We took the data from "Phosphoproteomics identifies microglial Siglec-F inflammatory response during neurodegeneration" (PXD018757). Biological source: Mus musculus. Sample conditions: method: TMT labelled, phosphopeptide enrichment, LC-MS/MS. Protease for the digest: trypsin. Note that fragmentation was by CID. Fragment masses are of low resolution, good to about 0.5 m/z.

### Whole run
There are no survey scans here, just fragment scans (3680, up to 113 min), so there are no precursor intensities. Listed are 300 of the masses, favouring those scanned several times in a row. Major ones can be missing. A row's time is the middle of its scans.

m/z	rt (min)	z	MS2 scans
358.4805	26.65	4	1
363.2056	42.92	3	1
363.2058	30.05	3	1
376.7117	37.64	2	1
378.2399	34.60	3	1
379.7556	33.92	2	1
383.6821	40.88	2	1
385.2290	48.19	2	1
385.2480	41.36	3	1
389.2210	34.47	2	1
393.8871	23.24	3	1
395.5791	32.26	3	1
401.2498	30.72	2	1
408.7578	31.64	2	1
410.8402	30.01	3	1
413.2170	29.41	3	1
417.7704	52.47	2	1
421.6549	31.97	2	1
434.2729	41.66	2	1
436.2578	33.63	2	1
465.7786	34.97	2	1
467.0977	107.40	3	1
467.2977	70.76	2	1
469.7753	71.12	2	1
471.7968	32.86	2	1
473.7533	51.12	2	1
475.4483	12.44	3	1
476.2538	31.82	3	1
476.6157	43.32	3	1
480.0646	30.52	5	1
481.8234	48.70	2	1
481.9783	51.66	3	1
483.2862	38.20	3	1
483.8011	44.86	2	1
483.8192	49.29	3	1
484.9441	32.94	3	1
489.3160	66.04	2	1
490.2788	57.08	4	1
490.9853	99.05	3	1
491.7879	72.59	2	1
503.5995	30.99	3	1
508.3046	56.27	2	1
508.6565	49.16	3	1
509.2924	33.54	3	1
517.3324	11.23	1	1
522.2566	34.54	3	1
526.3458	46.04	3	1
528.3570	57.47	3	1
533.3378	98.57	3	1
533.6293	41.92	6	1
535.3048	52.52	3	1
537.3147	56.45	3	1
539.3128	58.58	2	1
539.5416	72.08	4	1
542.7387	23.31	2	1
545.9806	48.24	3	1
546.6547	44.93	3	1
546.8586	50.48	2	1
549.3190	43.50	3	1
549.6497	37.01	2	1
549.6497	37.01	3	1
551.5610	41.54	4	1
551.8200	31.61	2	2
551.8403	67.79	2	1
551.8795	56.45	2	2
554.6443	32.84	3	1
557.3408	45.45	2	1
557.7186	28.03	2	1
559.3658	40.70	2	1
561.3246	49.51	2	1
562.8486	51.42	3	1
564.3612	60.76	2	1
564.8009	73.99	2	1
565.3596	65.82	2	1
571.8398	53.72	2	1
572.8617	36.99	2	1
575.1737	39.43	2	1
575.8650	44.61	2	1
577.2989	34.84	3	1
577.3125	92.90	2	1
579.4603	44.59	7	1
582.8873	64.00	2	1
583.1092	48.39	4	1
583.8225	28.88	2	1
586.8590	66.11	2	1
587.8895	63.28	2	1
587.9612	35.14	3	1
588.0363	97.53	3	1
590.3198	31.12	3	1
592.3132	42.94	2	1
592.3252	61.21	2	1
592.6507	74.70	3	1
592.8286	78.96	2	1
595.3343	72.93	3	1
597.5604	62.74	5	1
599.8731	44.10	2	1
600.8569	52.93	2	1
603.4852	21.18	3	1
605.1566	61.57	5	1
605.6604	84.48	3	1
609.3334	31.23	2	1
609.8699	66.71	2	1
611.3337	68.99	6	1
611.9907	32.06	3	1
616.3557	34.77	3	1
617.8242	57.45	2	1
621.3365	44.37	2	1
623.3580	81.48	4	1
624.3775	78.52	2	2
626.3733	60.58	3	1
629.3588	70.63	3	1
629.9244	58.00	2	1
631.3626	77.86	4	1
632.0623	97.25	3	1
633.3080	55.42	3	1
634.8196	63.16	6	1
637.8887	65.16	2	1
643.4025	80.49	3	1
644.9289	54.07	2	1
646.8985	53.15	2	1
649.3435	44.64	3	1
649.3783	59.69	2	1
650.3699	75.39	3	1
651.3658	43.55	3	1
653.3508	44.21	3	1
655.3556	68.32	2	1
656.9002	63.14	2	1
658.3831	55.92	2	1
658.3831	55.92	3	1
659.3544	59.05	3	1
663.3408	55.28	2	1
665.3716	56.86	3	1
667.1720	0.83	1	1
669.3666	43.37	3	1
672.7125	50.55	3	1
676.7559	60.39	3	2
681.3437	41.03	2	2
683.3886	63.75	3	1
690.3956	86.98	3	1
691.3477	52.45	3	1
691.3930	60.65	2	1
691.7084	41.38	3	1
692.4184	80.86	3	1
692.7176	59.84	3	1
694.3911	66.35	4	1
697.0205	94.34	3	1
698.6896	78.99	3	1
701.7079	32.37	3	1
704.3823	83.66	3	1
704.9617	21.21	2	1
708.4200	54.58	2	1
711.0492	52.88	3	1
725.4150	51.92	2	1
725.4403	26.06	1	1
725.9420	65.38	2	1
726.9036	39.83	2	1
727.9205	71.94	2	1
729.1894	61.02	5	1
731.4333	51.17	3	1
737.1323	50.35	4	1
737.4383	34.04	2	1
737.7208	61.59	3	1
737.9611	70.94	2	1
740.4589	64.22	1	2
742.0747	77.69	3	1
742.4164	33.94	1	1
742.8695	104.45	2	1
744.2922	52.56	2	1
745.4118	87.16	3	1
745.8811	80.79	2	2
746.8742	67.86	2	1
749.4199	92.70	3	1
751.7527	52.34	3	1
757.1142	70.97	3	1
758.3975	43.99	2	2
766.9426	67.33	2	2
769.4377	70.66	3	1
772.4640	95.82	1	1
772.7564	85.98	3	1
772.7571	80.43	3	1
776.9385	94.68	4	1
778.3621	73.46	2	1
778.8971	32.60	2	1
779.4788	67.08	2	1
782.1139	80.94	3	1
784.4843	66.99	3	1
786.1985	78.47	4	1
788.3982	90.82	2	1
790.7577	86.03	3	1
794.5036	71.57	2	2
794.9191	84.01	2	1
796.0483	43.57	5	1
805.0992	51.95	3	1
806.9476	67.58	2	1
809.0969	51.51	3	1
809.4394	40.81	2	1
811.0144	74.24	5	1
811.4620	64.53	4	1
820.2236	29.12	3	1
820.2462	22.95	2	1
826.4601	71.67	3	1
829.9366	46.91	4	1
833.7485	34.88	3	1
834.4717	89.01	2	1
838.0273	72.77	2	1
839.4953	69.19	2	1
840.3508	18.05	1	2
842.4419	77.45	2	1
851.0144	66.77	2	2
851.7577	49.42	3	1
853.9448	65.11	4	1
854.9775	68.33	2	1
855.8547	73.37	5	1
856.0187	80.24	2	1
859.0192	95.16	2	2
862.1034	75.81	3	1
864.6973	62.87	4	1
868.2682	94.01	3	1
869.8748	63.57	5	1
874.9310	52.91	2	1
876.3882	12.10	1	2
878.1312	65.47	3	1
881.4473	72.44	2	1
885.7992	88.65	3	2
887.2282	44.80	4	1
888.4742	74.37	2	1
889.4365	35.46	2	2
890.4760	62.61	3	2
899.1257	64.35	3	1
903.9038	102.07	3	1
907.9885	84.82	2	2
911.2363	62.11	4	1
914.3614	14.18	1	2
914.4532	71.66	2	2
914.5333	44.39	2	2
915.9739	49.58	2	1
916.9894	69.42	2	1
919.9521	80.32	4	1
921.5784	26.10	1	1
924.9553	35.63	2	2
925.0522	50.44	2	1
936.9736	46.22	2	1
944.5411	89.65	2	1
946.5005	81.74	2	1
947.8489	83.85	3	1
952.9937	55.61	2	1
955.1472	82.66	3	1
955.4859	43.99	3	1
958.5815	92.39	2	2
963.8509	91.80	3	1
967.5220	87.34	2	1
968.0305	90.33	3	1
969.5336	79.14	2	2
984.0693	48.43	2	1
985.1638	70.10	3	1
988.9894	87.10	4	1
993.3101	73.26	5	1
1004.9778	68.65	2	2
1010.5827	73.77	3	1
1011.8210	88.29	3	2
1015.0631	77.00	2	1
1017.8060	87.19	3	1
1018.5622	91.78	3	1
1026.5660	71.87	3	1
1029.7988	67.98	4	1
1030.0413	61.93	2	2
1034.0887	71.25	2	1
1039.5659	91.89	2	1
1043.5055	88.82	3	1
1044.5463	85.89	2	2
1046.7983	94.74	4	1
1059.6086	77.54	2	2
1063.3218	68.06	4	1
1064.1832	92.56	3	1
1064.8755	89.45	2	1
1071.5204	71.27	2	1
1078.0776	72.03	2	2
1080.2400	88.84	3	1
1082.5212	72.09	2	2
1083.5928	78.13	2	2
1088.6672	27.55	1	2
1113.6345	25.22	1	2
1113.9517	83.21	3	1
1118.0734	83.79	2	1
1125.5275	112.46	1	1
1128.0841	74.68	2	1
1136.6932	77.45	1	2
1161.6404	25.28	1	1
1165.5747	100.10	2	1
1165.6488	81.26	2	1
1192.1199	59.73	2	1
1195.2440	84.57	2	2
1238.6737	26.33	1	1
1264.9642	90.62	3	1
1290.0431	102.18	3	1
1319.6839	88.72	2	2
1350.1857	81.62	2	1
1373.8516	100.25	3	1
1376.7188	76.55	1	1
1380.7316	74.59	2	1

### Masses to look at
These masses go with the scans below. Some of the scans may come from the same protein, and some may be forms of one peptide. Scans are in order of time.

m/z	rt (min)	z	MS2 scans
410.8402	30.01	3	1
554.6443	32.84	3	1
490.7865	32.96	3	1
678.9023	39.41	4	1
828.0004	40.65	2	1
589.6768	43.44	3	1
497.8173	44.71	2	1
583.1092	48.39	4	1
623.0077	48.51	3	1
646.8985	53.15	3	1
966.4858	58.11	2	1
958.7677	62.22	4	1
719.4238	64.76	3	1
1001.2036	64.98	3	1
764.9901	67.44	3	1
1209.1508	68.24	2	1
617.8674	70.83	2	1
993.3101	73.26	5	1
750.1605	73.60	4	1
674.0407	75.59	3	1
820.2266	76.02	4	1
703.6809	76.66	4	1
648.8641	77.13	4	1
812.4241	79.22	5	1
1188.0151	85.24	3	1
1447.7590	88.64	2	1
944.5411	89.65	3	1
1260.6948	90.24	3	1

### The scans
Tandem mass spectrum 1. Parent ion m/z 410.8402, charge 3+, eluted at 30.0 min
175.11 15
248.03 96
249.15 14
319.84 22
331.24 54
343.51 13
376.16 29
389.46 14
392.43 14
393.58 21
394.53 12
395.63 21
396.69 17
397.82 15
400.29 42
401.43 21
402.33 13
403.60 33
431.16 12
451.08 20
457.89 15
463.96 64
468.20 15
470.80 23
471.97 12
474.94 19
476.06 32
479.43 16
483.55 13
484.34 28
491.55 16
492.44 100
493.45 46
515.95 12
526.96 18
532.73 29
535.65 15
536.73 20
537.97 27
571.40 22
Peptide: no reliable match

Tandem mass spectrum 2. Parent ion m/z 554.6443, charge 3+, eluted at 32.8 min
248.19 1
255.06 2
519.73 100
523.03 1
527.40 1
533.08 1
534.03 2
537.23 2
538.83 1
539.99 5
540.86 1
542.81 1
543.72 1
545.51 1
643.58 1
Peptide: [+229.1629]-AAGPGLSPAGASHALR, probability 0.60 / another sequence or form, probability 0.40
From: Uncharacterized protein (A330079N23Rik, Q8CCX4), if the peptide is right
Peak labels: nothing assigned

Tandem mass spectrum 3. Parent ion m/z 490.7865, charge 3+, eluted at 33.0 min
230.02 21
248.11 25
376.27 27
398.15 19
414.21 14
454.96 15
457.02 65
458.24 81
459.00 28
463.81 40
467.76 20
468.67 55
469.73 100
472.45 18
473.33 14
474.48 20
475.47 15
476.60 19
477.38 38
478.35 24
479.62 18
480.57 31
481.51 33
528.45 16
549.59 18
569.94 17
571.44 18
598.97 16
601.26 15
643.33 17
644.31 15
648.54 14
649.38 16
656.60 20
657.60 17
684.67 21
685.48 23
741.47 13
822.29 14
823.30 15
Peptide: unassigned

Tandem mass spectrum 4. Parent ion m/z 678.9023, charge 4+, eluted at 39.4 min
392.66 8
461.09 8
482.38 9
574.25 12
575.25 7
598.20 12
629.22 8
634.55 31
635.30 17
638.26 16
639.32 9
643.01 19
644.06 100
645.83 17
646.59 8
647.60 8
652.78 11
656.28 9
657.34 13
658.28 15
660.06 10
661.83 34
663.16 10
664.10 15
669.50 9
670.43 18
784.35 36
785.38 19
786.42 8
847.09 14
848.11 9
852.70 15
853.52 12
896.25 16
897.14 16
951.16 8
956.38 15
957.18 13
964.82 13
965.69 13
Peptide: [+229.1629]-QVRPVTEK[+229.1629]LPANHPLLTGQR, probability 0.90
From: V-type proton ATPase catalytic subunit A (Atp6v1a, P50516)
Peak labels: 392.66 -> y7^2+ | 574.25 -> y5 | 644.06 -> b13^3+ | 669.50 -> y6-H2O | 784.35 -> y7 | 785.38 -> y7 isotope | 847.09 -> b19^3+

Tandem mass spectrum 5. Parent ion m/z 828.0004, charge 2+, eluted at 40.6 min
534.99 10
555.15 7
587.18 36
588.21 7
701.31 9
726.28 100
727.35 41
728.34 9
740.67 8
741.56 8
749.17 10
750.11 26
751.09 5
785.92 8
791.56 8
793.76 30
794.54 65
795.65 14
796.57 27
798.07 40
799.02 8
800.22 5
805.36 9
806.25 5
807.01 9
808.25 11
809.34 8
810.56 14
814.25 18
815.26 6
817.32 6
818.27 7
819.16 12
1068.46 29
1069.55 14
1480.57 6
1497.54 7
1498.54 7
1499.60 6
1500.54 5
Peptide: [+229.1629]-GGQDNIPVLK[+229.1629]R, probability 0.90
From: Sodium/potassium-transporting ATPase subunit alpha-3 (Atp1a3, Q6PIC6)
Peak labels: 534.99 -> y7^2+ | 587.18 -> b4 | 588.21 -> b4 isotope | 701.31 -> b5 | 726.28 -> y4-H2O | 727.35 -> y4-H2O isotope | 814.25 -> b6 | 815.26 -> b6 isotope | 819.16 -> parent-H2O^2+ | 1068.46 -> y7 | 1069.55 -> y7 isotope | 1480.57 -> b10

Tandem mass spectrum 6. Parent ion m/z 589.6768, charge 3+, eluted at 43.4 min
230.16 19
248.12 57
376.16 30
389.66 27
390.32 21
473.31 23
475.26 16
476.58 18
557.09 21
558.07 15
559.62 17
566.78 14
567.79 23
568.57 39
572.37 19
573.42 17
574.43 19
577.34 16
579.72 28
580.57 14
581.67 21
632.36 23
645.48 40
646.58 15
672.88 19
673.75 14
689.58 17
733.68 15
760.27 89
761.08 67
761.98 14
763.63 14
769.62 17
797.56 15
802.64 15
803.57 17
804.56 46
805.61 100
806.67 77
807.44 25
Peptide: none found

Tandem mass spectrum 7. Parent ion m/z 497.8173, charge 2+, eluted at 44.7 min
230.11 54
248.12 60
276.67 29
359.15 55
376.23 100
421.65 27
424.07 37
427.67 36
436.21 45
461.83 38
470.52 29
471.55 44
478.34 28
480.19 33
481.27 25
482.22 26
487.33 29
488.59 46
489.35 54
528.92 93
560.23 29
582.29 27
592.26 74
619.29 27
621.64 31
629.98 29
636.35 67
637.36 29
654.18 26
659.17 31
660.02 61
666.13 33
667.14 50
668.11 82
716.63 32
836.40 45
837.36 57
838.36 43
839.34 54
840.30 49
Peptide: no confident match

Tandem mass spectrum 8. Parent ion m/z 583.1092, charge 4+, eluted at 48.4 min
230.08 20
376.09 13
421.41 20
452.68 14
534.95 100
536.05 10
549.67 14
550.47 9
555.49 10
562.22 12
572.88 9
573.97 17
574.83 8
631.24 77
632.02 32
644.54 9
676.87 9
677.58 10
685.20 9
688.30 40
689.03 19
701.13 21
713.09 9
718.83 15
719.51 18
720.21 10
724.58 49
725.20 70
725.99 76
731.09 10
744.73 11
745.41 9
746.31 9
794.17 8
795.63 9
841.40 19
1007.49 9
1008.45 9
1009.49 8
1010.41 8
Peptide: [+229.1629]-AVFK[+229.1629]GGQDNIPVLK[+229.1629]R, probability 0.99
From: Sodium/potassium-transporting ATPase subunit alpha-3 (Atp1a3, Q6PIC6)
Peak labels: 421.41 -> y5^2+ | 534.95 -> y7^2+ | 573.97 -> b7^2+ | 631.24 -> b8^2+ | 685.20 -> y10^2+ | 688.30 -> b9^2+ | 745.41 -> b10^2+ | 841.40 -> y5

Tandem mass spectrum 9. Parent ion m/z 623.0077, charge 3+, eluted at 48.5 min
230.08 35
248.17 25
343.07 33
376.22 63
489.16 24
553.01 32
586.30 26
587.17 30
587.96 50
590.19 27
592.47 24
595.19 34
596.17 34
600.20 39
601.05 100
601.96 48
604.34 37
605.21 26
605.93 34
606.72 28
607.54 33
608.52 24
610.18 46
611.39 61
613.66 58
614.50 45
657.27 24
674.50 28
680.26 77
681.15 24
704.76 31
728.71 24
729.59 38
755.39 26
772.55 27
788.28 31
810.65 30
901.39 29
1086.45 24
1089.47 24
Peptide: not identified

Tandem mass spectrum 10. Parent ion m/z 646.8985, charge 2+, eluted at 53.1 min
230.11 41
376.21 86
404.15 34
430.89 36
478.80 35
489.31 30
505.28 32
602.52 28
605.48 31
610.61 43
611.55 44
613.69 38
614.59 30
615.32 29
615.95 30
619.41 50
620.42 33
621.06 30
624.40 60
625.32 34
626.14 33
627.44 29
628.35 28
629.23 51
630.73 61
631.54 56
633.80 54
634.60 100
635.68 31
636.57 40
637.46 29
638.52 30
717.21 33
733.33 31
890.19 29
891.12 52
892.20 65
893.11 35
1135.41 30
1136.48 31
Peptide: [+229.1629]-AQFLVEK[+229.1629], probability 0.25 / [+229.1629]-ARLFAEK[+229.1629], probability 0.10 / another sequence or form, probability 0.65
From: Prohibitin-2 (Phb2, O35129), if the peptide is right
Peak labels, taking the likeliest candidate: 376.21 -> y1 | 505.28 -> y2 | 717.21 -> y4

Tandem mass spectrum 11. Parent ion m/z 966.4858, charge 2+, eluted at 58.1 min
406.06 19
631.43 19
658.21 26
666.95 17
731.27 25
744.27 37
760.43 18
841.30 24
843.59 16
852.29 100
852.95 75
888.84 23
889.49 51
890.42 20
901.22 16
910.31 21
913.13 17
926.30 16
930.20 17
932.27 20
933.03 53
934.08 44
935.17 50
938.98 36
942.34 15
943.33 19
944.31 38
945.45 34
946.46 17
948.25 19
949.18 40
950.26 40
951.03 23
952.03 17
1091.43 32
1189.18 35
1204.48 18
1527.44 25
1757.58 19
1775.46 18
Peptide: [+42.0106]-ADLEEQLSDEEK[+229.1629]VR, probability 0.99
From: F-actin-capping protein subunit alpha-2 (Capza2, P47754)
Peak labels: 631.43 -> y3 | 666.95 -> y9^2+ | 731.27 -> y10^2+ | 760.43 -> y4 | 841.30 -> b7 | 843.59 -> y12-H2O^2+ | 852.29 -> y12^2+ | 889.49 -> y5 | 890.42 -> y5 isotope | 910.31 -> b8-H2O or y13^2+ | 1091.43 -> y7 | 1204.48 -> y8 | 1757.58 -> b13

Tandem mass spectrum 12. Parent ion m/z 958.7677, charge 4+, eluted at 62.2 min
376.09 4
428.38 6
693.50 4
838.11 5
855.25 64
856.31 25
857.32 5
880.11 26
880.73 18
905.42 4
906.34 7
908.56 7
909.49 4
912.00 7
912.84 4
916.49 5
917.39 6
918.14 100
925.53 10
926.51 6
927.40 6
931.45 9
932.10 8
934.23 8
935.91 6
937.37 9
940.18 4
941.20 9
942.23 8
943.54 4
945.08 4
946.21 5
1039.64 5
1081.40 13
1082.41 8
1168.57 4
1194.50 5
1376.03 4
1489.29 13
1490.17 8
Peptide: [+229.1629]-IIC[+57.0215]ILSHPIK[+229.1629]NTNDANSC[+57.0215]QIIIPQNQVNR, probability 0.60 / another sequence or form, probability 0.40
From: Rab GDP dissociation inhibitor alpha (Gdi1, P50396), if the peptide is right
Peak labels: 855.25 -> y7 | 856.31 -> y7 isotope | 880.11 -> b19^3+ | 918.14 -> b20^3+ | 925.53 -> b12^2+ | 1039.64 -> b14^2+ | 1081.40 -> y9 | 1082.41 -> y9 isotope | 1194.50 -> y10 | 1489.29 -> b22^2+

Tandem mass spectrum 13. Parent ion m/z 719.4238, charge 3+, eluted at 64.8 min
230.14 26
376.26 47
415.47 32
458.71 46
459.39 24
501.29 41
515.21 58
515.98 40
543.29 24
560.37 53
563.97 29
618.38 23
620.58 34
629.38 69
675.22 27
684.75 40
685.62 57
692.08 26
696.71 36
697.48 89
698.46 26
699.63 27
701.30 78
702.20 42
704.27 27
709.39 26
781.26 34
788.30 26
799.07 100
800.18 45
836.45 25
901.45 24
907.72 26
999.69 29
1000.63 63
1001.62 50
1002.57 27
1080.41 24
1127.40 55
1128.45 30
Peptide: [+229.1629]-IK[+229.1629]ESLPIELDQLSGR, probability 0.99
From: Oxidation resistance protein 1 (Oxr1, Q4KMM3)
Peak labels: 415.47 -> b3^2+ | 459.39 -> y8^2+ | 543.29 -> y5-NH3 | 560.37 -> y5 | 563.97 -> b6^2+ | 620.58 -> b7^2+ | 675.22 -> y6 | 684.75 -> b8^2+ | 788.30 -> y7 | 799.07 -> b10^2+ | 907.72 -> y14^2+ | 1127.40 -> y10 | 1128.45 -> y10 isotope

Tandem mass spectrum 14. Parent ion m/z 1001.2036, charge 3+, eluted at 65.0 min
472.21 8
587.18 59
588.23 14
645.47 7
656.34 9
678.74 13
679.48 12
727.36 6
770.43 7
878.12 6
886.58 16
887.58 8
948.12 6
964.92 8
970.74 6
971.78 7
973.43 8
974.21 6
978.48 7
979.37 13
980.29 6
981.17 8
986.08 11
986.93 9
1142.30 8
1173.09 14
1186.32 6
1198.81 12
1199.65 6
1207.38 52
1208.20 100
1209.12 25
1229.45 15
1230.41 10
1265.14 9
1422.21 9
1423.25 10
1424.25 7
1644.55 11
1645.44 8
Peptide: [+229.1629]-LEN[+0.9840]GLIK[+229.1629]EPC[+57.0215]GTPEYLAPEVVGR with an M+1 precursor, probability 0.35 / another sequence or form, probability 0.65
From: CaM kinase-like vesicle-associated protein (Camkv, Q3UHL1), if the peptide is right
Peak labels: 472.21 -> b2 | 587.18 -> b3 | 588.23 -> b3 isotope | 656.34 -> y6 | 678.74 -> b8^2+ | 886.58 -> b12^2+ | 1173.09 -> b17^2+ | 1198.81 -> y20-H2O^2+ | 1207.38 -> y20^2+ | 1229.45 -> y11 | 1230.41 -> y11 isotope | 1265.14 -> y21^2+ | 1644.55 -> y15 | 1645.44 -> y15 isotope

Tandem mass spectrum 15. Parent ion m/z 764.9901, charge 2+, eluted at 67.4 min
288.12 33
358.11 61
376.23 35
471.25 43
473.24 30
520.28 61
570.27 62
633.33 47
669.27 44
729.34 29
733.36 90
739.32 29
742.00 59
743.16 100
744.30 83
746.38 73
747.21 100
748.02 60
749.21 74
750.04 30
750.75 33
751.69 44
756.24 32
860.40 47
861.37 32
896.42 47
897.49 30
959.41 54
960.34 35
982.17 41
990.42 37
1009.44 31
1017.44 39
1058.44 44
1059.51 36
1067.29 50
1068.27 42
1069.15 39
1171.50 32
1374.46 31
Peptide: [+229.1629]-QIVVNLLGSK[+229.1629], probability 0.99
From: Synaptojanin-1 (Synj1, Q8CHC4)
Peak labels: 358.11 -> b1 | 376.23 -> y1 | 471.25 -> b2 | 520.28 -> y3 | 570.27 -> b3 | 633.33 -> y4 | 669.27 -> b4 | 729.34 -> y5-NH3 | 746.38 -> y5 | 756.24 -> parent-H2O^2+ | 860.40 -> y6 | 861.37 -> y6 isotope | 896.42 -> b6 | 897.49 -> b6 isotope | 959.41 -> y7 | 960.34 -> y7 isotope | 1009.44 -> b7 | 1058.44 -> y8 | 1059.51 -> y8 isotope | 1171.50 -> y9

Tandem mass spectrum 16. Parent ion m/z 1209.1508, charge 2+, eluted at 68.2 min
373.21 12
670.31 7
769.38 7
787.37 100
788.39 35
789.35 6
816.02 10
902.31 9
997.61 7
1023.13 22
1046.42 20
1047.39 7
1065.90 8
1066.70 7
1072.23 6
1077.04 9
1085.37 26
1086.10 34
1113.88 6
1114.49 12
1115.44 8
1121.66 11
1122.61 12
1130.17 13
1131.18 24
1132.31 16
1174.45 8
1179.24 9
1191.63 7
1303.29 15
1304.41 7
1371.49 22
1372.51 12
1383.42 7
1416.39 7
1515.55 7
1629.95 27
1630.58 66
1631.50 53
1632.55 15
Peptide: no reliable match

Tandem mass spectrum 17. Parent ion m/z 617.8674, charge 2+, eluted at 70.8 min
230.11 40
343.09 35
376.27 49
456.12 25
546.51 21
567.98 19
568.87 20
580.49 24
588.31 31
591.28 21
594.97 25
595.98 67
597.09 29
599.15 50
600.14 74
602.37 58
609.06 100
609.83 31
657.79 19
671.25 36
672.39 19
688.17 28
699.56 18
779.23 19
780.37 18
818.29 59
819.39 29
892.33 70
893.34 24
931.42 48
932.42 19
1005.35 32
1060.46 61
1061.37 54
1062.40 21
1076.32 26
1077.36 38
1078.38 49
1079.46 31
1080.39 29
Peptide: [+229.1629]-LLNTFLER, probability 0.85 / another sequence or form, probability 0.15
From: Cytoplasmic dynein 1 heavy chain 1 (Dync1h1, Q9JHU4)
Peak labels: 343.09 -> b1 | 456.12 -> b2 | 609.06 -> parent-H2O^2+ | 671.25 -> b4 | 672.39 -> b4 isotope | 779.23 -> y6 | 818.29 -> b5 | 819.39 -> b5 isotope | 892.33 -> y7 | 893.34 -> y7 isotope | 931.42 -> b6 | 932.42 -> b6 isotope | 1060.46 -> b7

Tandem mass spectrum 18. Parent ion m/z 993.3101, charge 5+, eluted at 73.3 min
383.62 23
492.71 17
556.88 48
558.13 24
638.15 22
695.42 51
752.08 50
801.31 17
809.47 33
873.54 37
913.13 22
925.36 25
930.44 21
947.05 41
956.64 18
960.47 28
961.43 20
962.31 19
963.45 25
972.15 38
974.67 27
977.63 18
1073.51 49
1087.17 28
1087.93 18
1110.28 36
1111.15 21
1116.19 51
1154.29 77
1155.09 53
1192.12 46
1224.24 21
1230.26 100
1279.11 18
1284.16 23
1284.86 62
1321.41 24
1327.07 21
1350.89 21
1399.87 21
Peptide: [+229.1629]-EGAAHAFAQYNLDQFTPVK[+229.1629]IEGYEDQVLITEHGDLGNGK[+229.1629], probability 0.90
From: F-actin-capping protein subunit alpha-2 (Capza2, P47754)
Peak labels: 383.62 -> b6^2+ | 492.71 -> b8^2+ | 556.88 -> b9^2+ | 695.42 -> b5 or b11^2+ | 752.08 -> b12^2+ | 809.47 -> b13^2+ | 873.54 -> b14^2+ | 913.13 -> y15^2+ | 925.36 -> y21^3+ | 947.05 -> b15^2+ | 977.63 -> y16^2+ | 1073.51 -> y25^3+ | 1116.19 -> y26^3+ | 1154.29 -> y27^3+ | 1192.12 -> y28^3+ | 1230.26 -> y29^3+ | 1327.07 -> y31^3+ | 1350.89 -> y32^3+ | 1399.87 -> y33^3+

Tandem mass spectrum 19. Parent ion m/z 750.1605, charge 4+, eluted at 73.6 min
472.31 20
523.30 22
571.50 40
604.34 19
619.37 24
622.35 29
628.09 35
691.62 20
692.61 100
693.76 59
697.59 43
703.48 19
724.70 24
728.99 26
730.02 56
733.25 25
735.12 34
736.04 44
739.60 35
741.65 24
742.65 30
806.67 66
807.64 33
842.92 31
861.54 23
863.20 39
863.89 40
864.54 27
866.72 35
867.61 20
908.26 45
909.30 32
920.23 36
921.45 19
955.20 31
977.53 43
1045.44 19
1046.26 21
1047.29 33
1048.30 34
Peptide: [+229.1629]-K[+229.1629]TPWGIIEVENLNHC[+57.0215]EFALLR, probability 0.99
From: Neuronal-specific septin-3 (Septin3, Q9Z1S5)
Peak labels: 472.31 -> y4 | 523.30 -> y8^2+ | 571.50 -> b6^2+ | 619.37 -> y5 | 692.61 -> b8^2+ | 697.59 -> b14^3+ | 806.67 -> b10^2+ | 842.92 -> b17^3+ | 863.89 -> b11^2+ | 866.72 -> b18^3+ | 908.26 -> y7 | 909.30 -> y7 isotope | 920.23 -> b12^2+ | 977.53 -> b13^2+ | 1045.44 -> y8

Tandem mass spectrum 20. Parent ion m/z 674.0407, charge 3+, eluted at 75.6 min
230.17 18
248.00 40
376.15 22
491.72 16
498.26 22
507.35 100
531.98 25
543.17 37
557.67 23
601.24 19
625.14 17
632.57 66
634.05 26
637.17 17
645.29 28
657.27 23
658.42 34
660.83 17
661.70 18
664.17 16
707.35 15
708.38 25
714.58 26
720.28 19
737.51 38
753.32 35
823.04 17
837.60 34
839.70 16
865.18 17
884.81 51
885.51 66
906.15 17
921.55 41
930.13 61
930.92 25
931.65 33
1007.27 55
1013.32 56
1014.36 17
Peptide: [+229.1629]-ILYTWTPGTLLHYGR, probability 0.30 / another sequence or form, probability 0.70
From: Synaptojanin-1 (Synj1, Q8CHC4), if the peptide is right
Peak labels: 498.26 -> y9-H2O^2+ | 507.35 -> y9^2+ | 531.98 -> y4 | 557.67 -> y10^2+ | 601.24 -> b3-H2O | 645.29 -> y5 | 720.28 -> b4 | 839.70 -> y14^2+ | 906.15 -> b5 | 1007.27 -> b6 | 1013.32 -> y9 | 1014.36 -> y9 isotope

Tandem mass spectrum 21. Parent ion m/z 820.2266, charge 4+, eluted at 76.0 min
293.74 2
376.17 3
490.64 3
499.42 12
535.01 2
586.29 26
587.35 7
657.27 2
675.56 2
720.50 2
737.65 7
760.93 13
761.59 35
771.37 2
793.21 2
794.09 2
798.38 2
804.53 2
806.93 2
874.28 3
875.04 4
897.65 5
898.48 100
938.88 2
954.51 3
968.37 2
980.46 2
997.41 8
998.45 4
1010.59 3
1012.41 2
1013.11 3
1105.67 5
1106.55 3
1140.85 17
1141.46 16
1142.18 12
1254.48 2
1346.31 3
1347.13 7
Peptide: [+229.1629]-ESK[+229.1629]K[+229.1629]EDLVFIFWAPENAPLK[+229.1629], probability 0.90
From: Cofilin-1 (Cfl1, P18760)
Peak labels: 376.17 -> y1 | 499.42 -> y7^2+ | 586.29 -> y3 | 587.35 -> y3 isotope | 657.27 -> y4 | 675.56 -> b11^3+ | 737.65 -> b12^3+ | 761.59 -> b13^3+ | 771.37 -> y5 | 898.48 -> b17^3+ | 997.41 -> y7 | 998.45 -> y7 isotope | 1105.67 -> b12^2+ | 1140.85 -> b13^2+ | 1347.13 -> b17^2+

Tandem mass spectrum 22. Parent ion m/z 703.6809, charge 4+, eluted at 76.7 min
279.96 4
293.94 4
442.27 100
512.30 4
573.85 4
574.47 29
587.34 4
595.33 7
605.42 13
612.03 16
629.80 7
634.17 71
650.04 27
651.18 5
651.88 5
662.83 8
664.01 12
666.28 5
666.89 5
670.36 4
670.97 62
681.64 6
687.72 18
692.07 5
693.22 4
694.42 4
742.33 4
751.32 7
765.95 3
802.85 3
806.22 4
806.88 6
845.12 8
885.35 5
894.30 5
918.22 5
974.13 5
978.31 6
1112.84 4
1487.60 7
Peptide: [+229.1629]-K[+229.1629]PPAK[+229.1629]DPLADLNIK[+229.1629]DFL, probability 0.95
From: Clathrin coat assembly protein AP180 (Snap91, Q61548)
Peak labels: 293.94 -> b1^2+ | 442.27 -> b6^3+ | 574.47 -> b10^3+ | 587.34 -> b1 | 605.42 -> b5^2+ | 612.03 -> b11^3+ | 650.04 -> b12^3+ | 662.83 -> b6^2+ | 666.28 -> b2-H2O | 687.72 -> b13^3+ | 742.33 -> y16^3+ | 751.32 -> y4 | 978.31 -> y6 | 1112.84 -> y16^2+ | 1487.60 -> y11

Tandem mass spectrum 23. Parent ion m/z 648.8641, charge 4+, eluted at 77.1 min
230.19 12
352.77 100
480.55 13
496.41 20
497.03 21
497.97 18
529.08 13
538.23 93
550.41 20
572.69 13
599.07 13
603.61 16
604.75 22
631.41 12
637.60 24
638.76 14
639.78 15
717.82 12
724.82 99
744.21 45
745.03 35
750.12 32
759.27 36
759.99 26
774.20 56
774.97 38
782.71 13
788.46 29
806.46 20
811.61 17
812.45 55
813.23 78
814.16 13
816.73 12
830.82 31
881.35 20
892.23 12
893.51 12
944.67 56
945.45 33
Peptide: [+229.1629]-DK[+229.1629]EEDMLEVLLDATK[+229.1629]R, probability 0.99
From: Tenascin-R (Tnr, Q8BYI9)
Peak labels: 352.77 -> y4^2+ | 538.23 -> b5^2+ | 572.69 -> y8^2+ | 637.60 -> y9^2+ | 724.82 -> b8^2+ | 750.12 -> y15^3+ | 759.27 -> y11^2+ | 774.20 -> b9^2+ | 830.82 -> b10^2+ | 881.35 -> y13^2+

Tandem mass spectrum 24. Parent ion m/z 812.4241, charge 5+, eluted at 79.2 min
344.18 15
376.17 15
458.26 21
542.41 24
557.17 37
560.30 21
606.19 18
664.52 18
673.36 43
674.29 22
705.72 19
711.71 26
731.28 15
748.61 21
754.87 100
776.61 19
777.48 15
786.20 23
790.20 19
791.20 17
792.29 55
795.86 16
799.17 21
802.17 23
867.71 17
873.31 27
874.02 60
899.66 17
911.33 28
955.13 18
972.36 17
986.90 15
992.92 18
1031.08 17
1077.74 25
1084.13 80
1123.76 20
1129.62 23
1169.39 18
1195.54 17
Peptide: [+229.1629]-AC[+57.0215]VIHGTDLK[+229.1629]DFTSEQIDEILQNHTEIVFAR, probability 0.99
From: Sodium/potassium-transporting ATPase subunit alpha-3 (Atp1a3, Q6PIC6)
Peak labels: 376.17 -> y3-NH3 | 542.41 -> b8^2+ or b3-H2O | 560.30 -> b3 | 664.52 -> y11^2+ | 673.36 -> b4 | 674.29 -> b4 isotope | 748.61 -> y19^3+ or b16-H2O^3+ | 754.87 -> b16^3+ | 792.29 -> b17^3+ | 899.66 -> y15^2+ | 911.33 -> b20^3+ | 972.36 -> y8 | 992.92 -> y23^3+ | 1031.08 -> y24^3+ | 1129.62 -> y27^3+ | 1195.54 -> y20^2+

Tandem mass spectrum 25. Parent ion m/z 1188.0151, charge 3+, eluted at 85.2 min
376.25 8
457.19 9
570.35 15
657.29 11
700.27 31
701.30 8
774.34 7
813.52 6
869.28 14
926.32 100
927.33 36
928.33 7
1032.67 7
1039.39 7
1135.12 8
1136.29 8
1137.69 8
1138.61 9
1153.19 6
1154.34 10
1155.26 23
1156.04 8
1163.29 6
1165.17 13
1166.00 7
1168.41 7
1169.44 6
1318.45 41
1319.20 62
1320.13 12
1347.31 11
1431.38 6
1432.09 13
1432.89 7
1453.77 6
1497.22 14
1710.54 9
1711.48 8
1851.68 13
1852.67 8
Peptide: [+229.1629]-NLISPDLGVVFLNVPENLK[+229.1629]DPEPNIK[+229.1629], probability 0.99
From: Microtubule-associated protein 1B (Map1b, P14873)
Peak labels: 376.25 -> y1 | 457.19 -> b2 | 570.35 -> b3 | 657.29 -> b4 | 700.27 -> y4 | 701.30 -> y4 isotope | 813.52 -> y10^2+ | 869.28 -> b6 | 926.32 -> y6 | 927.33 -> y6 isotope | 1039.39 -> b8 | 1138.61 -> b9 | 1154.34 -> y16-H2O^2+ | 1163.29 -> y16^2+ | 1319.20 -> b20^2+ | 1347.31 -> y20^2+ | 1432.09 -> b22^2+ | 1453.77 -> y22^2+ | 1497.22 -> y23^2+ | 1851.68 -> y12 | 1852.67 -> y12 isotope

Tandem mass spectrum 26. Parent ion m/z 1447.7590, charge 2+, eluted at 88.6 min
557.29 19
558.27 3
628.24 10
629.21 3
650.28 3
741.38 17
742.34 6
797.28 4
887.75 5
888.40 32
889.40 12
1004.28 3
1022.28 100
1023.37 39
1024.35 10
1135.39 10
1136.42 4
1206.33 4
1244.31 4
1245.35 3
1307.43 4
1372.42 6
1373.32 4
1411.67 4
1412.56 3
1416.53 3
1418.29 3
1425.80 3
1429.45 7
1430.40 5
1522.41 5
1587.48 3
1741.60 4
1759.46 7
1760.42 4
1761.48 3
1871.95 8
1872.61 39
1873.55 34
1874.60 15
Peptide: [+229.1629]-VLDALFPC[+57.0215]VQGGTTAIPGAFGC[+57.0215]GK[+229.1629], probability 0.99
From: V-type proton ATPase catalytic subunit A (Atp6v1a, P50516)
Peak labels: 557.29 -> b3 | 558.27 -> b3 isotope | 628.24 -> b4 | 629.21 -> b4 isotope | 650.28 -> y4 | 741.38 -> b5 | 742.34 -> b5 isotope | 797.28 -> y5 | 888.40 -> b6 | 889.40 -> b6 isotope | 1004.28 -> y8-H2O | 1022.28 -> y8 | 1023.37 -> y8 isotope | 1135.39 -> y9 | 1136.42 -> y9 isotope | 1206.33 -> y10 | 1244.31 -> b9 | 1245.35 -> b9 isotope | 1307.43 -> y11 | 1372.42 -> b10 | 1373.32 -> b10 isotope | 1411.67 -> b11-H2O | 1429.45 -> b11 | 1430.40 -> b11 isotope | 1522.41 -> y14 | 1587.48 -> b13 | 1741.60 -> b15-H2O | 1872.61 -> b16 | 1873.55 -> b16 isotope

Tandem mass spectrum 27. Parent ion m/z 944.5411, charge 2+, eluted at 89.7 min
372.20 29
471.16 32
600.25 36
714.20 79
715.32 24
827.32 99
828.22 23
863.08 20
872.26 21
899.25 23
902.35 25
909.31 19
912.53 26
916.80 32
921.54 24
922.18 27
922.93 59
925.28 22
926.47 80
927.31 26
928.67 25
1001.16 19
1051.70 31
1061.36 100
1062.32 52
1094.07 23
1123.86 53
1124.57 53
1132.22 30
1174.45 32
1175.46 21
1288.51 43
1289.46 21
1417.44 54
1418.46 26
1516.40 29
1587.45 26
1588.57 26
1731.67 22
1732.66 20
Peptide: [+229.1629]-AAVENLPTFLVELSR, probability 0.60 / another sequence or form, probability 0.40
From: Importin subunit beta-1 (Kpnb1, P70168), if the peptide is right
Peak labels: 372.20 -> b2 | 471.16 -> b3 | 600.25 -> b4 | 714.20 -> b5 | 715.32 -> b5 isotope | 827.32 -> b6 | 828.22 -> b6 isotope | 1061.36 -> y9 | 1062.32 -> y9 isotope | 1174.45 -> y10 | 1175.46 -> y10 isotope | 1288.51 -> y11 | 1289.46 -> y11 isotope | 1417.44 -> y12 | 1418.46 -> y12 isotope

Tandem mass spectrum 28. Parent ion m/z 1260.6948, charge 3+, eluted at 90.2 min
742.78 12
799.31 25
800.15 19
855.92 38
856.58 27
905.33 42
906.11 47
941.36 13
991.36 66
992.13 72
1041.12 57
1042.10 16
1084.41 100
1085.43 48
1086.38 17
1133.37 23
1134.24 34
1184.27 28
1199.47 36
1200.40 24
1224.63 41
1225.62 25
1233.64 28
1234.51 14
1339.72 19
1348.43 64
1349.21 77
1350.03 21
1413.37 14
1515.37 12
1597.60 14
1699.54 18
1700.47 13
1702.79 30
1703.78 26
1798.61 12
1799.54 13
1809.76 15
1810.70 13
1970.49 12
Peptide: [+229.1629]-NIILEEGK[+229.1629]EILVGDVGQTVDDPYTTFVK[+229.1629], probability 0.90
From: Cofilin-1 (Cfl1, P18760)
Peak labels: 742.78 -> b9^2+ | 799.31 -> b10^2+ | 855.92 -> b11^2+ | 941.36 -> b6 or y22-H2O^3+ | 991.36 -> b14^2+ | 1041.12 -> b15^2+ | 1084.41 -> y7 | 1085.43 -> y7 isotope | 1184.27 -> b18^2+ | 1199.47 -> y8 | 1200.40 -> y8 isotope | 1224.63 -> b19-H2O^2+ | 1233.64 -> b19^2+ | 1339.72 -> b21-H2O^2+ | 1349.21 -> b21^2+ | 1702.79 -> b27^2+

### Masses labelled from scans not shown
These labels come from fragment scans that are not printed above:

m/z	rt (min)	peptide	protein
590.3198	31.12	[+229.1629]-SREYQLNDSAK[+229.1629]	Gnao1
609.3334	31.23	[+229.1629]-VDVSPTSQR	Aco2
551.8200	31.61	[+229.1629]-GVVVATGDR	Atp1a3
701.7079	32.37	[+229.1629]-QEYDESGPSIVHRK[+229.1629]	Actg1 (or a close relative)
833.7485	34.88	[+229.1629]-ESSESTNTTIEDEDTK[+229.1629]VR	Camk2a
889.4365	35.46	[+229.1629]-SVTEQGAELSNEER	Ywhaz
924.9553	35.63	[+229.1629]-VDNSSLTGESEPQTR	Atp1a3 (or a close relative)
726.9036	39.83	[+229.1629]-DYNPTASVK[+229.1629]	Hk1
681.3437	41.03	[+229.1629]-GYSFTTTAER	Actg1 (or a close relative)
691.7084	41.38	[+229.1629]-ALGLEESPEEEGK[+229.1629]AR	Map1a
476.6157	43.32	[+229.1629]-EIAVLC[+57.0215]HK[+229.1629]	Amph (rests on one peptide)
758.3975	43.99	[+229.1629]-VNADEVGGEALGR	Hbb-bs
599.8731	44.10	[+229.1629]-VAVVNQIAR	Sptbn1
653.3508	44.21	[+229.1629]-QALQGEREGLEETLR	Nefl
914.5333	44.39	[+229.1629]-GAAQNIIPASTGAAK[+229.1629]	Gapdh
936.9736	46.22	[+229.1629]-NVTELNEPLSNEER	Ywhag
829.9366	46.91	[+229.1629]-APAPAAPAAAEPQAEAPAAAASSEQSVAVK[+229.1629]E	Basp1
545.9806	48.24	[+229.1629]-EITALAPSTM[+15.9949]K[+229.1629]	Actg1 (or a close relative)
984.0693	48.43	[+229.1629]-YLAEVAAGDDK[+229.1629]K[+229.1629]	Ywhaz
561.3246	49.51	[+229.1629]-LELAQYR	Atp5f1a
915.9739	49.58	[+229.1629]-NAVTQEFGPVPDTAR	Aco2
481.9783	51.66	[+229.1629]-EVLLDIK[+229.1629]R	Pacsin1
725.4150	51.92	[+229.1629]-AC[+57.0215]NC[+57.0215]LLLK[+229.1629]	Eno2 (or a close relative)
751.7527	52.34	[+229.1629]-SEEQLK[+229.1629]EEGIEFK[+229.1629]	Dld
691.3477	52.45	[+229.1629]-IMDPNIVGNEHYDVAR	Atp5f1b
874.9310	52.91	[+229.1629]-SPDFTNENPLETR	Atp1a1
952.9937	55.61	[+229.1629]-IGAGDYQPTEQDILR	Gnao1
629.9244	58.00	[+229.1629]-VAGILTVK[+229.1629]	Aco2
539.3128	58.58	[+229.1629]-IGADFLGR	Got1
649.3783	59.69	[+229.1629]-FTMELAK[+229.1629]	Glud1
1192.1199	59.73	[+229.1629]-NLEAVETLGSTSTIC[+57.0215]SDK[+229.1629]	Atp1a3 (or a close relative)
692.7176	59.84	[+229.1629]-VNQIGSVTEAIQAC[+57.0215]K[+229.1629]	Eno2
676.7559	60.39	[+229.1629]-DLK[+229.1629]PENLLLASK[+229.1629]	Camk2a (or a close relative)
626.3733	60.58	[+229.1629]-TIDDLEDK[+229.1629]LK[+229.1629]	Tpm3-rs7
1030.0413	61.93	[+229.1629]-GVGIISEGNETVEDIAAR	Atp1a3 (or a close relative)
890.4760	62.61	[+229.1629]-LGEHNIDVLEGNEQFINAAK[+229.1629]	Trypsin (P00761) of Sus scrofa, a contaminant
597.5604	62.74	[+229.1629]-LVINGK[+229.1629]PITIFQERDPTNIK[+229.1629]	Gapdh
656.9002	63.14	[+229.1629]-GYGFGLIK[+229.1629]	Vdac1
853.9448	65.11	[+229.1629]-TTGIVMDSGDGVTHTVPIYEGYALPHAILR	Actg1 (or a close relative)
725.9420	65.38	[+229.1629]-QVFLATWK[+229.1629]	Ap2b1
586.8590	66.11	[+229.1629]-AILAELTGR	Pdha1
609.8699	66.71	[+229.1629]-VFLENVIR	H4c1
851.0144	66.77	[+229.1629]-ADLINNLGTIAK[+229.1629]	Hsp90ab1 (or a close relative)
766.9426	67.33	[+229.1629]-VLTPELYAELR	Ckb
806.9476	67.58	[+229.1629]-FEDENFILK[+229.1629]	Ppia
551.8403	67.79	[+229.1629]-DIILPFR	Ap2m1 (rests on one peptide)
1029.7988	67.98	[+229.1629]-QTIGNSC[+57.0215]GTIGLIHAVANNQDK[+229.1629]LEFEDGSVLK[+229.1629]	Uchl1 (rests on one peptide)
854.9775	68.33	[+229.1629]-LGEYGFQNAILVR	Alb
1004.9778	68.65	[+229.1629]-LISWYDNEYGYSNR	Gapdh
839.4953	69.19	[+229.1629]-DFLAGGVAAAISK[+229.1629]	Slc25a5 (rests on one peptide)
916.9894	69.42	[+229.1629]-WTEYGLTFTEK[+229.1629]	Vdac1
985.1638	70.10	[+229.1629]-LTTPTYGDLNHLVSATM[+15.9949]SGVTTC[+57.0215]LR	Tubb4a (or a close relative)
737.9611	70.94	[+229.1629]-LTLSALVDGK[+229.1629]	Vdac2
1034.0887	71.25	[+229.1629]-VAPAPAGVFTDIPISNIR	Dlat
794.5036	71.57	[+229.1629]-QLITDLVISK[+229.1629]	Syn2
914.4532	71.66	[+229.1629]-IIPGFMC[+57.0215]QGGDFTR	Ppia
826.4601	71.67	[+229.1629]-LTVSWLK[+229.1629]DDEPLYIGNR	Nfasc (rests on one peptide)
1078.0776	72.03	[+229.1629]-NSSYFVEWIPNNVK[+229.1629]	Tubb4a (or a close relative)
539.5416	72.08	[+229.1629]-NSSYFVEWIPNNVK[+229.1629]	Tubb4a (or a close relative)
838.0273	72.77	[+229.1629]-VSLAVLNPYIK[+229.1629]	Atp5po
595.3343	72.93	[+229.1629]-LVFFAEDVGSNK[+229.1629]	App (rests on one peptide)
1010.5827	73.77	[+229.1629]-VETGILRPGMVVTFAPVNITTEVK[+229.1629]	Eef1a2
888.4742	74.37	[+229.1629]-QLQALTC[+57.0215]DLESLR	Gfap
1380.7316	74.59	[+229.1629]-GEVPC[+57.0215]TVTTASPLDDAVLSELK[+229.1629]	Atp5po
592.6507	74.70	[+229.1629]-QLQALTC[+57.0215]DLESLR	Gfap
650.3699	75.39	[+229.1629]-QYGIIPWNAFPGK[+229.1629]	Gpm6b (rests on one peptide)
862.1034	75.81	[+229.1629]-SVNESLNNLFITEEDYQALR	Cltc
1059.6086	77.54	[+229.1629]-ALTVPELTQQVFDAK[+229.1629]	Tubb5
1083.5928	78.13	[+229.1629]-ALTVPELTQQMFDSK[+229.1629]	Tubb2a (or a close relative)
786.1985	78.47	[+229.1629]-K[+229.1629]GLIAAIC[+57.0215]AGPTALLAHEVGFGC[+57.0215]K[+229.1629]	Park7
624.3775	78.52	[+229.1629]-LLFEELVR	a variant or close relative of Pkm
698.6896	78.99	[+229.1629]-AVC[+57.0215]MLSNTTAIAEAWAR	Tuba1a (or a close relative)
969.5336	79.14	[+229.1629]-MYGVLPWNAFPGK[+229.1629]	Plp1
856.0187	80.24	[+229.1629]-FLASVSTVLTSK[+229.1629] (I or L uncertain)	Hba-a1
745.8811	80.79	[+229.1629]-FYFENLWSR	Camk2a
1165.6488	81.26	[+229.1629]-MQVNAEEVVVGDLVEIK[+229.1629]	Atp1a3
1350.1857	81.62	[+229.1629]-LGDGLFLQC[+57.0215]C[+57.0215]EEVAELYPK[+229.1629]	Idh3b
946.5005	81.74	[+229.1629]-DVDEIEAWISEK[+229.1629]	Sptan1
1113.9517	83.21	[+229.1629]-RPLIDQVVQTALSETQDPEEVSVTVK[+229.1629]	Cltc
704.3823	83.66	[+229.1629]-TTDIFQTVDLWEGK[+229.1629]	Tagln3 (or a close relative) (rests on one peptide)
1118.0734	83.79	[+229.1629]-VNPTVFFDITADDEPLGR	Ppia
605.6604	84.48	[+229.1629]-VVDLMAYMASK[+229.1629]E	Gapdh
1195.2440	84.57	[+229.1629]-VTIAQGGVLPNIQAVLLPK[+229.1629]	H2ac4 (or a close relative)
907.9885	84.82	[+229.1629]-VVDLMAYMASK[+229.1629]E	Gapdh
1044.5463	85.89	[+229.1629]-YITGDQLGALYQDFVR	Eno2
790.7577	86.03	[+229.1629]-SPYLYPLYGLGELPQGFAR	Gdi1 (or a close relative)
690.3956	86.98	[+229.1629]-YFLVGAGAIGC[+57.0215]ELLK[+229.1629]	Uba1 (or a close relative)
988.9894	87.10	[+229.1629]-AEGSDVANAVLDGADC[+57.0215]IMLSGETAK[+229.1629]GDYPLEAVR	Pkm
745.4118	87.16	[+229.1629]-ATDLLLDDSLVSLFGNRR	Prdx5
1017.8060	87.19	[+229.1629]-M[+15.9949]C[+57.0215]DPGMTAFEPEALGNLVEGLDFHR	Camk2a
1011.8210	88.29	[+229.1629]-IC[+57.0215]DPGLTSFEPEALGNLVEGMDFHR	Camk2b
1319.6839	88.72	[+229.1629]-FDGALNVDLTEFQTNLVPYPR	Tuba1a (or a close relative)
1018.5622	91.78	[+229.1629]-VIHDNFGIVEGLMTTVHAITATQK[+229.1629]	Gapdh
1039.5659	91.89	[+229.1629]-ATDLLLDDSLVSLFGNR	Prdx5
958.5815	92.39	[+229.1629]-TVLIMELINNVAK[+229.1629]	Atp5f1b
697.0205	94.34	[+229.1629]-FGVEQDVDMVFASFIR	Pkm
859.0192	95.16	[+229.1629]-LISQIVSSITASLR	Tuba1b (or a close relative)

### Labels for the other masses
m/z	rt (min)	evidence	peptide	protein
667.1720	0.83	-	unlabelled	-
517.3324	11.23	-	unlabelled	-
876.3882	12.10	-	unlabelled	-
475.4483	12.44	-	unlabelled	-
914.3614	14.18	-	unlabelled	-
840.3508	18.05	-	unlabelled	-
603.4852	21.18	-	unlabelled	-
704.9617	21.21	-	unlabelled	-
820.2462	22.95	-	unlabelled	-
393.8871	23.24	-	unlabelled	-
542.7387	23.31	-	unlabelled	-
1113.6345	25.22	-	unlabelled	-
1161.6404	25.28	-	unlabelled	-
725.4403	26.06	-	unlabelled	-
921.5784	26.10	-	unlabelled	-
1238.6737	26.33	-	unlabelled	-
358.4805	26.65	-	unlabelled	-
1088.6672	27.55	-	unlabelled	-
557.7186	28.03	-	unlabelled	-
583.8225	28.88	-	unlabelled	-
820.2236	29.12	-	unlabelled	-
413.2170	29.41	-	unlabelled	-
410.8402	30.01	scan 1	unlabelled	-
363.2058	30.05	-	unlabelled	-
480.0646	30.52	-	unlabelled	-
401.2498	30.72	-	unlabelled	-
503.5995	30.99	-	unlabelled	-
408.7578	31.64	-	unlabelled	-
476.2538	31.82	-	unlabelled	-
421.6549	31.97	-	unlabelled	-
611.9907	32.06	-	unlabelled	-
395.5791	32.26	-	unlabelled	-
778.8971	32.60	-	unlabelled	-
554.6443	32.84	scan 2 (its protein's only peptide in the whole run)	[+229.1629]-AAGPGLSPAGASHALR (uncertain)	Uncharacterized protein (Q8CCX4), if the peptide is right (rests on one peptide)
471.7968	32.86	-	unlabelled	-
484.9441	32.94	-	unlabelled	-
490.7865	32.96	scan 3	unlabelled	-
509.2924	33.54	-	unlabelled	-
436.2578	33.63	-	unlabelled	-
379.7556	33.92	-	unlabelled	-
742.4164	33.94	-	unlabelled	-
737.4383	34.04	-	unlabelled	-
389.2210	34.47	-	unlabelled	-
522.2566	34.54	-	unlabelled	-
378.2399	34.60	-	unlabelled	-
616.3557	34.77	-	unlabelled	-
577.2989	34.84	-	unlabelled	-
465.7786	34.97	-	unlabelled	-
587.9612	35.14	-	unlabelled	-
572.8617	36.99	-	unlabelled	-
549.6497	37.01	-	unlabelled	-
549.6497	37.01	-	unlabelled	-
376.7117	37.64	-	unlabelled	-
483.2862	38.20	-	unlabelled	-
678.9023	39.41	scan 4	[+229.1629]-QVRPVTEK[+229.1629]LPANHPLLTGQR	Atp6v1a
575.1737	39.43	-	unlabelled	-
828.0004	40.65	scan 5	[+229.1629]-GGQDNIPVLK[+229.1629]R	Atp1a3
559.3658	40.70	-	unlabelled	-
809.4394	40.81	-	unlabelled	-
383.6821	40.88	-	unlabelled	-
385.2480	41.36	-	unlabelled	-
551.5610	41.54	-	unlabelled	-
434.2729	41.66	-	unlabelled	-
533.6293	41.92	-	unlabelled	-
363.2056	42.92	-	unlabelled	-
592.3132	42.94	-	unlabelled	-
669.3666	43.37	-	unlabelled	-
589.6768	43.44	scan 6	unlabelled	-
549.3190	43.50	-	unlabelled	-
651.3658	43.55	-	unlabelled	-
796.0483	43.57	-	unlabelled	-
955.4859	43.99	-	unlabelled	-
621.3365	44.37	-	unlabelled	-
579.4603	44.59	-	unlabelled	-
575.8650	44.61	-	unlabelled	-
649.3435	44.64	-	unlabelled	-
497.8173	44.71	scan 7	unlabelled	-
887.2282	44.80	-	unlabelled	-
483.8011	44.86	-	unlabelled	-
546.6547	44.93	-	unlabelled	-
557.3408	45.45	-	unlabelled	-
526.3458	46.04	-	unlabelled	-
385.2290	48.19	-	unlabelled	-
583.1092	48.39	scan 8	[+229.1629]-AVFK[+229.1629]GGQDNIPVLK[+229.1629]R	Atp1a3
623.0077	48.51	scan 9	unlabelled	-
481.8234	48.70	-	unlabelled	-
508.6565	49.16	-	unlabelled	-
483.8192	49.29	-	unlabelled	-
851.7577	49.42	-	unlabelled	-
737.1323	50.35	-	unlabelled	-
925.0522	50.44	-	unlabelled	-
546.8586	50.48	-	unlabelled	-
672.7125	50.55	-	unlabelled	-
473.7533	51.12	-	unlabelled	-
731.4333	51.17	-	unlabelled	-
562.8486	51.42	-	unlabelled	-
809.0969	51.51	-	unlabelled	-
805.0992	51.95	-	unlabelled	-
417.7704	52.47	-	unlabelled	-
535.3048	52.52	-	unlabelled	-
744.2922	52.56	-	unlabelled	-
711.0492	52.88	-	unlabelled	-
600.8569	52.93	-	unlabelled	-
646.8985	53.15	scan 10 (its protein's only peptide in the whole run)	[+229.1629]-AQFLVEK[+229.1629] (only a guess)	Phb2, if the peptide is right (rests on one peptide)
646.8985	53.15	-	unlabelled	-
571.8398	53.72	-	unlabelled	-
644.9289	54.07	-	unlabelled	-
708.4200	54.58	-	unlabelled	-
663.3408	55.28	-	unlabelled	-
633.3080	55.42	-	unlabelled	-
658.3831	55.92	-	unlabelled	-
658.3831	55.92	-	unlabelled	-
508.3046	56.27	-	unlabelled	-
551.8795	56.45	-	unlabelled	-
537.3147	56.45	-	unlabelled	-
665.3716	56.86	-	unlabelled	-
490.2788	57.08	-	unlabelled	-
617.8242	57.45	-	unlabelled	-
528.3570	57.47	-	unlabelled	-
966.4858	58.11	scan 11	[+42.0106]-ADLEEQLSDEEK[+229.1629]VR	Capza2
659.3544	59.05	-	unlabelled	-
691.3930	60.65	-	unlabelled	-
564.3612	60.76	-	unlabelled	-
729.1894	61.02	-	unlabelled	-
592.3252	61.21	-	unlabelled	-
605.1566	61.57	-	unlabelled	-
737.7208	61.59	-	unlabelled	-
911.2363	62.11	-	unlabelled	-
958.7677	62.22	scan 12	[+229.1629]-IIC[+57.0215]ILSHPIK[+229.1629]NTNDANSC[+57.0215]QIIIPQNQVNR (uncertain)	Gdi1, if the peptide is right
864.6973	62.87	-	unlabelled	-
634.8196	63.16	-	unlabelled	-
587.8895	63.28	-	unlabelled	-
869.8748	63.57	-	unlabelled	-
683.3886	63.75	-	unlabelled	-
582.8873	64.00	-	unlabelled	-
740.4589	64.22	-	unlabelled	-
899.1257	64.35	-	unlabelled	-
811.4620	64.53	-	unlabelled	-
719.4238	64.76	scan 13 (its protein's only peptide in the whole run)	[+229.1629]-IK[+229.1629]ESLPIELDQLSGR	Oxr1 (rests on one peptide)
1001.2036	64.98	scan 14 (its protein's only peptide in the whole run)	[+229.1629]-LEN[+0.9840]GLIK[+229.1629]EPC[+57.0215]GTPEYLAPEVVGR with an M+1 precursor (only a guess)	Camkv, if the peptide is right (rests on one peptide)
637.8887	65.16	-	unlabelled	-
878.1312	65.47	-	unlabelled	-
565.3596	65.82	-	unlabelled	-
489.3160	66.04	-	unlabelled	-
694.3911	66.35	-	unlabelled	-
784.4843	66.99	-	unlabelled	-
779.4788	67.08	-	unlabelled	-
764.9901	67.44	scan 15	[+229.1629]-QIVVNLLGSK[+229.1629]	Synj1
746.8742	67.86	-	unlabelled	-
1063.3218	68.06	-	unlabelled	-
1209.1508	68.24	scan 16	unlabelled	-
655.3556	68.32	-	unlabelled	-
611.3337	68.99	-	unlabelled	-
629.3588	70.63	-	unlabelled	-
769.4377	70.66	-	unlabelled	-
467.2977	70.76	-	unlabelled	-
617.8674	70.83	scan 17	[+229.1629]-LLNTFLER	Dync1h1
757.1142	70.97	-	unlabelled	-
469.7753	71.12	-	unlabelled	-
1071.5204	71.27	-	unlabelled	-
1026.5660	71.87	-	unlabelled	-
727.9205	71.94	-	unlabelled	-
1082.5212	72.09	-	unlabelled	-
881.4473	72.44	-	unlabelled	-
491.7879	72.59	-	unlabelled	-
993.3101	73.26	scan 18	[+229.1629]-EGAAHAFAQYNLDQFTPVK[+229.1629]IEGYEDQVLITEHGDLGNGK[+229.1629]	Capza2
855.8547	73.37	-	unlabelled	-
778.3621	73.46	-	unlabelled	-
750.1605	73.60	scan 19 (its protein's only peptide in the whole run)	[+229.1629]-K[+229.1629]TPWGIIEVENLNHC[+57.0215]EFALLR	Septin3 (rests on one peptide)
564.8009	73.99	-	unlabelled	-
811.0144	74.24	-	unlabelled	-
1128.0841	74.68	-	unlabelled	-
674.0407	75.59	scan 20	[+229.1629]-ILYTWTPGTLLHYGR (only a guess)	Synj1, if the peptide is right
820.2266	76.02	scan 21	[+229.1629]-ESK[+229.1629]K[+229.1629]EDLVFIFWAPENAPLK[+229.1629]	Cfl1
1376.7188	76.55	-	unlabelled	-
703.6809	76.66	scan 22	[+229.1629]-K[+229.1629]PPAK[+229.1629]DPLADLNIK[+229.1629]DFL	Snap91
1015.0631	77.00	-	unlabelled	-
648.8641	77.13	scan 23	[+229.1629]-DK[+229.1629]EEDMLEVLLDATK[+229.1629]R	Tnr
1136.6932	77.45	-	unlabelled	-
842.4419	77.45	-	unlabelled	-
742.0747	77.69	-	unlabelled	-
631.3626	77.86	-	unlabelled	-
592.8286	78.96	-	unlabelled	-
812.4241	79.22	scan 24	[+229.1629]-AC[+57.0215]VIHGTDLK[+229.1629]DFTSEQIDEILQNHTEIVFAR	Atp1a3
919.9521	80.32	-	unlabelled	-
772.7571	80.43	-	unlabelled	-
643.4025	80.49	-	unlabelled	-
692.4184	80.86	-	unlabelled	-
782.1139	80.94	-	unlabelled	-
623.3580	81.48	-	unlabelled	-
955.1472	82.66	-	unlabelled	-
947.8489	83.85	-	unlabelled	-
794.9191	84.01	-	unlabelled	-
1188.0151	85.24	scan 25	[+229.1629]-NLISPDLGVVFLNVPENLK[+229.1629]DPEPNIK[+229.1629]	Map1b
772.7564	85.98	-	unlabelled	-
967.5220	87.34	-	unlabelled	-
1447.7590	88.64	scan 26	[+229.1629]-VLDALFPC[+57.0215]VQGGTTAIPGAFGC[+57.0215]GK[+229.1629]	Atp6v1a
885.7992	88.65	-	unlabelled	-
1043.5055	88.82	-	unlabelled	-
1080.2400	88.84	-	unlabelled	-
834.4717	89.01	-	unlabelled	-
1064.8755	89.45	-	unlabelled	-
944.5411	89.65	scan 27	[+229.1629]-AAVENLPTFLVELSR (uncertain)	Kpnb1, if the peptide is right
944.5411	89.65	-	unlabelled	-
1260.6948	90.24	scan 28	[+229.1629]-NIILEEGK[+229.1629]EILVGDVGQTVDDPYTTFVK[+229.1629]	Cfl1
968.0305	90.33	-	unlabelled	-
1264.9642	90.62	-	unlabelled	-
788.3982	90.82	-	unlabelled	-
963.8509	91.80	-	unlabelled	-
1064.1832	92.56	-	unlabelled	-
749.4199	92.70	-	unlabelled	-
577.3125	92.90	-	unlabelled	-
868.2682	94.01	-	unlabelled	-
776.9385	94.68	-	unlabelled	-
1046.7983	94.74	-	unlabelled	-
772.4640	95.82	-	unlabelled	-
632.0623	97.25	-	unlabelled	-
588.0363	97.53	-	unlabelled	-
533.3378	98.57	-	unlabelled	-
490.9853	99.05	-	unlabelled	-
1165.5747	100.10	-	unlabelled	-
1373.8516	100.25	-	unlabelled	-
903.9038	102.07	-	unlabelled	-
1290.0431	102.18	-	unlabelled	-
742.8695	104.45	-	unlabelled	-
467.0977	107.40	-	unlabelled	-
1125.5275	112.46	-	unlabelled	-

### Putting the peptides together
- Scans 4 and 26: 2 peptides of V-type proton ATPase catalytic subunit A (Atp6v1a, P50516). These scans cover residues 213-256 of its 617 residues.
- Scans 5, 8 and 24: 3 peptides of Sodium/potassium-transporting ATPase subunit alpha-3 (Atp1a3, Q6PIC6). These scans cover residues 421-435 and 652-682 of its 1013 residues.
- Scans 11 and 18: 2 peptides of F-actin-capping protein subunit alpha-2 (Capza2, P47754). These scans cover residues 2-15 and 48-86 of its 286 residues.
- Scans 21 and 28: 2 peptides of Cofilin-1 (Cfl1, P18760). These scans cover residues 46-73 and 93-112 of its 166 residues.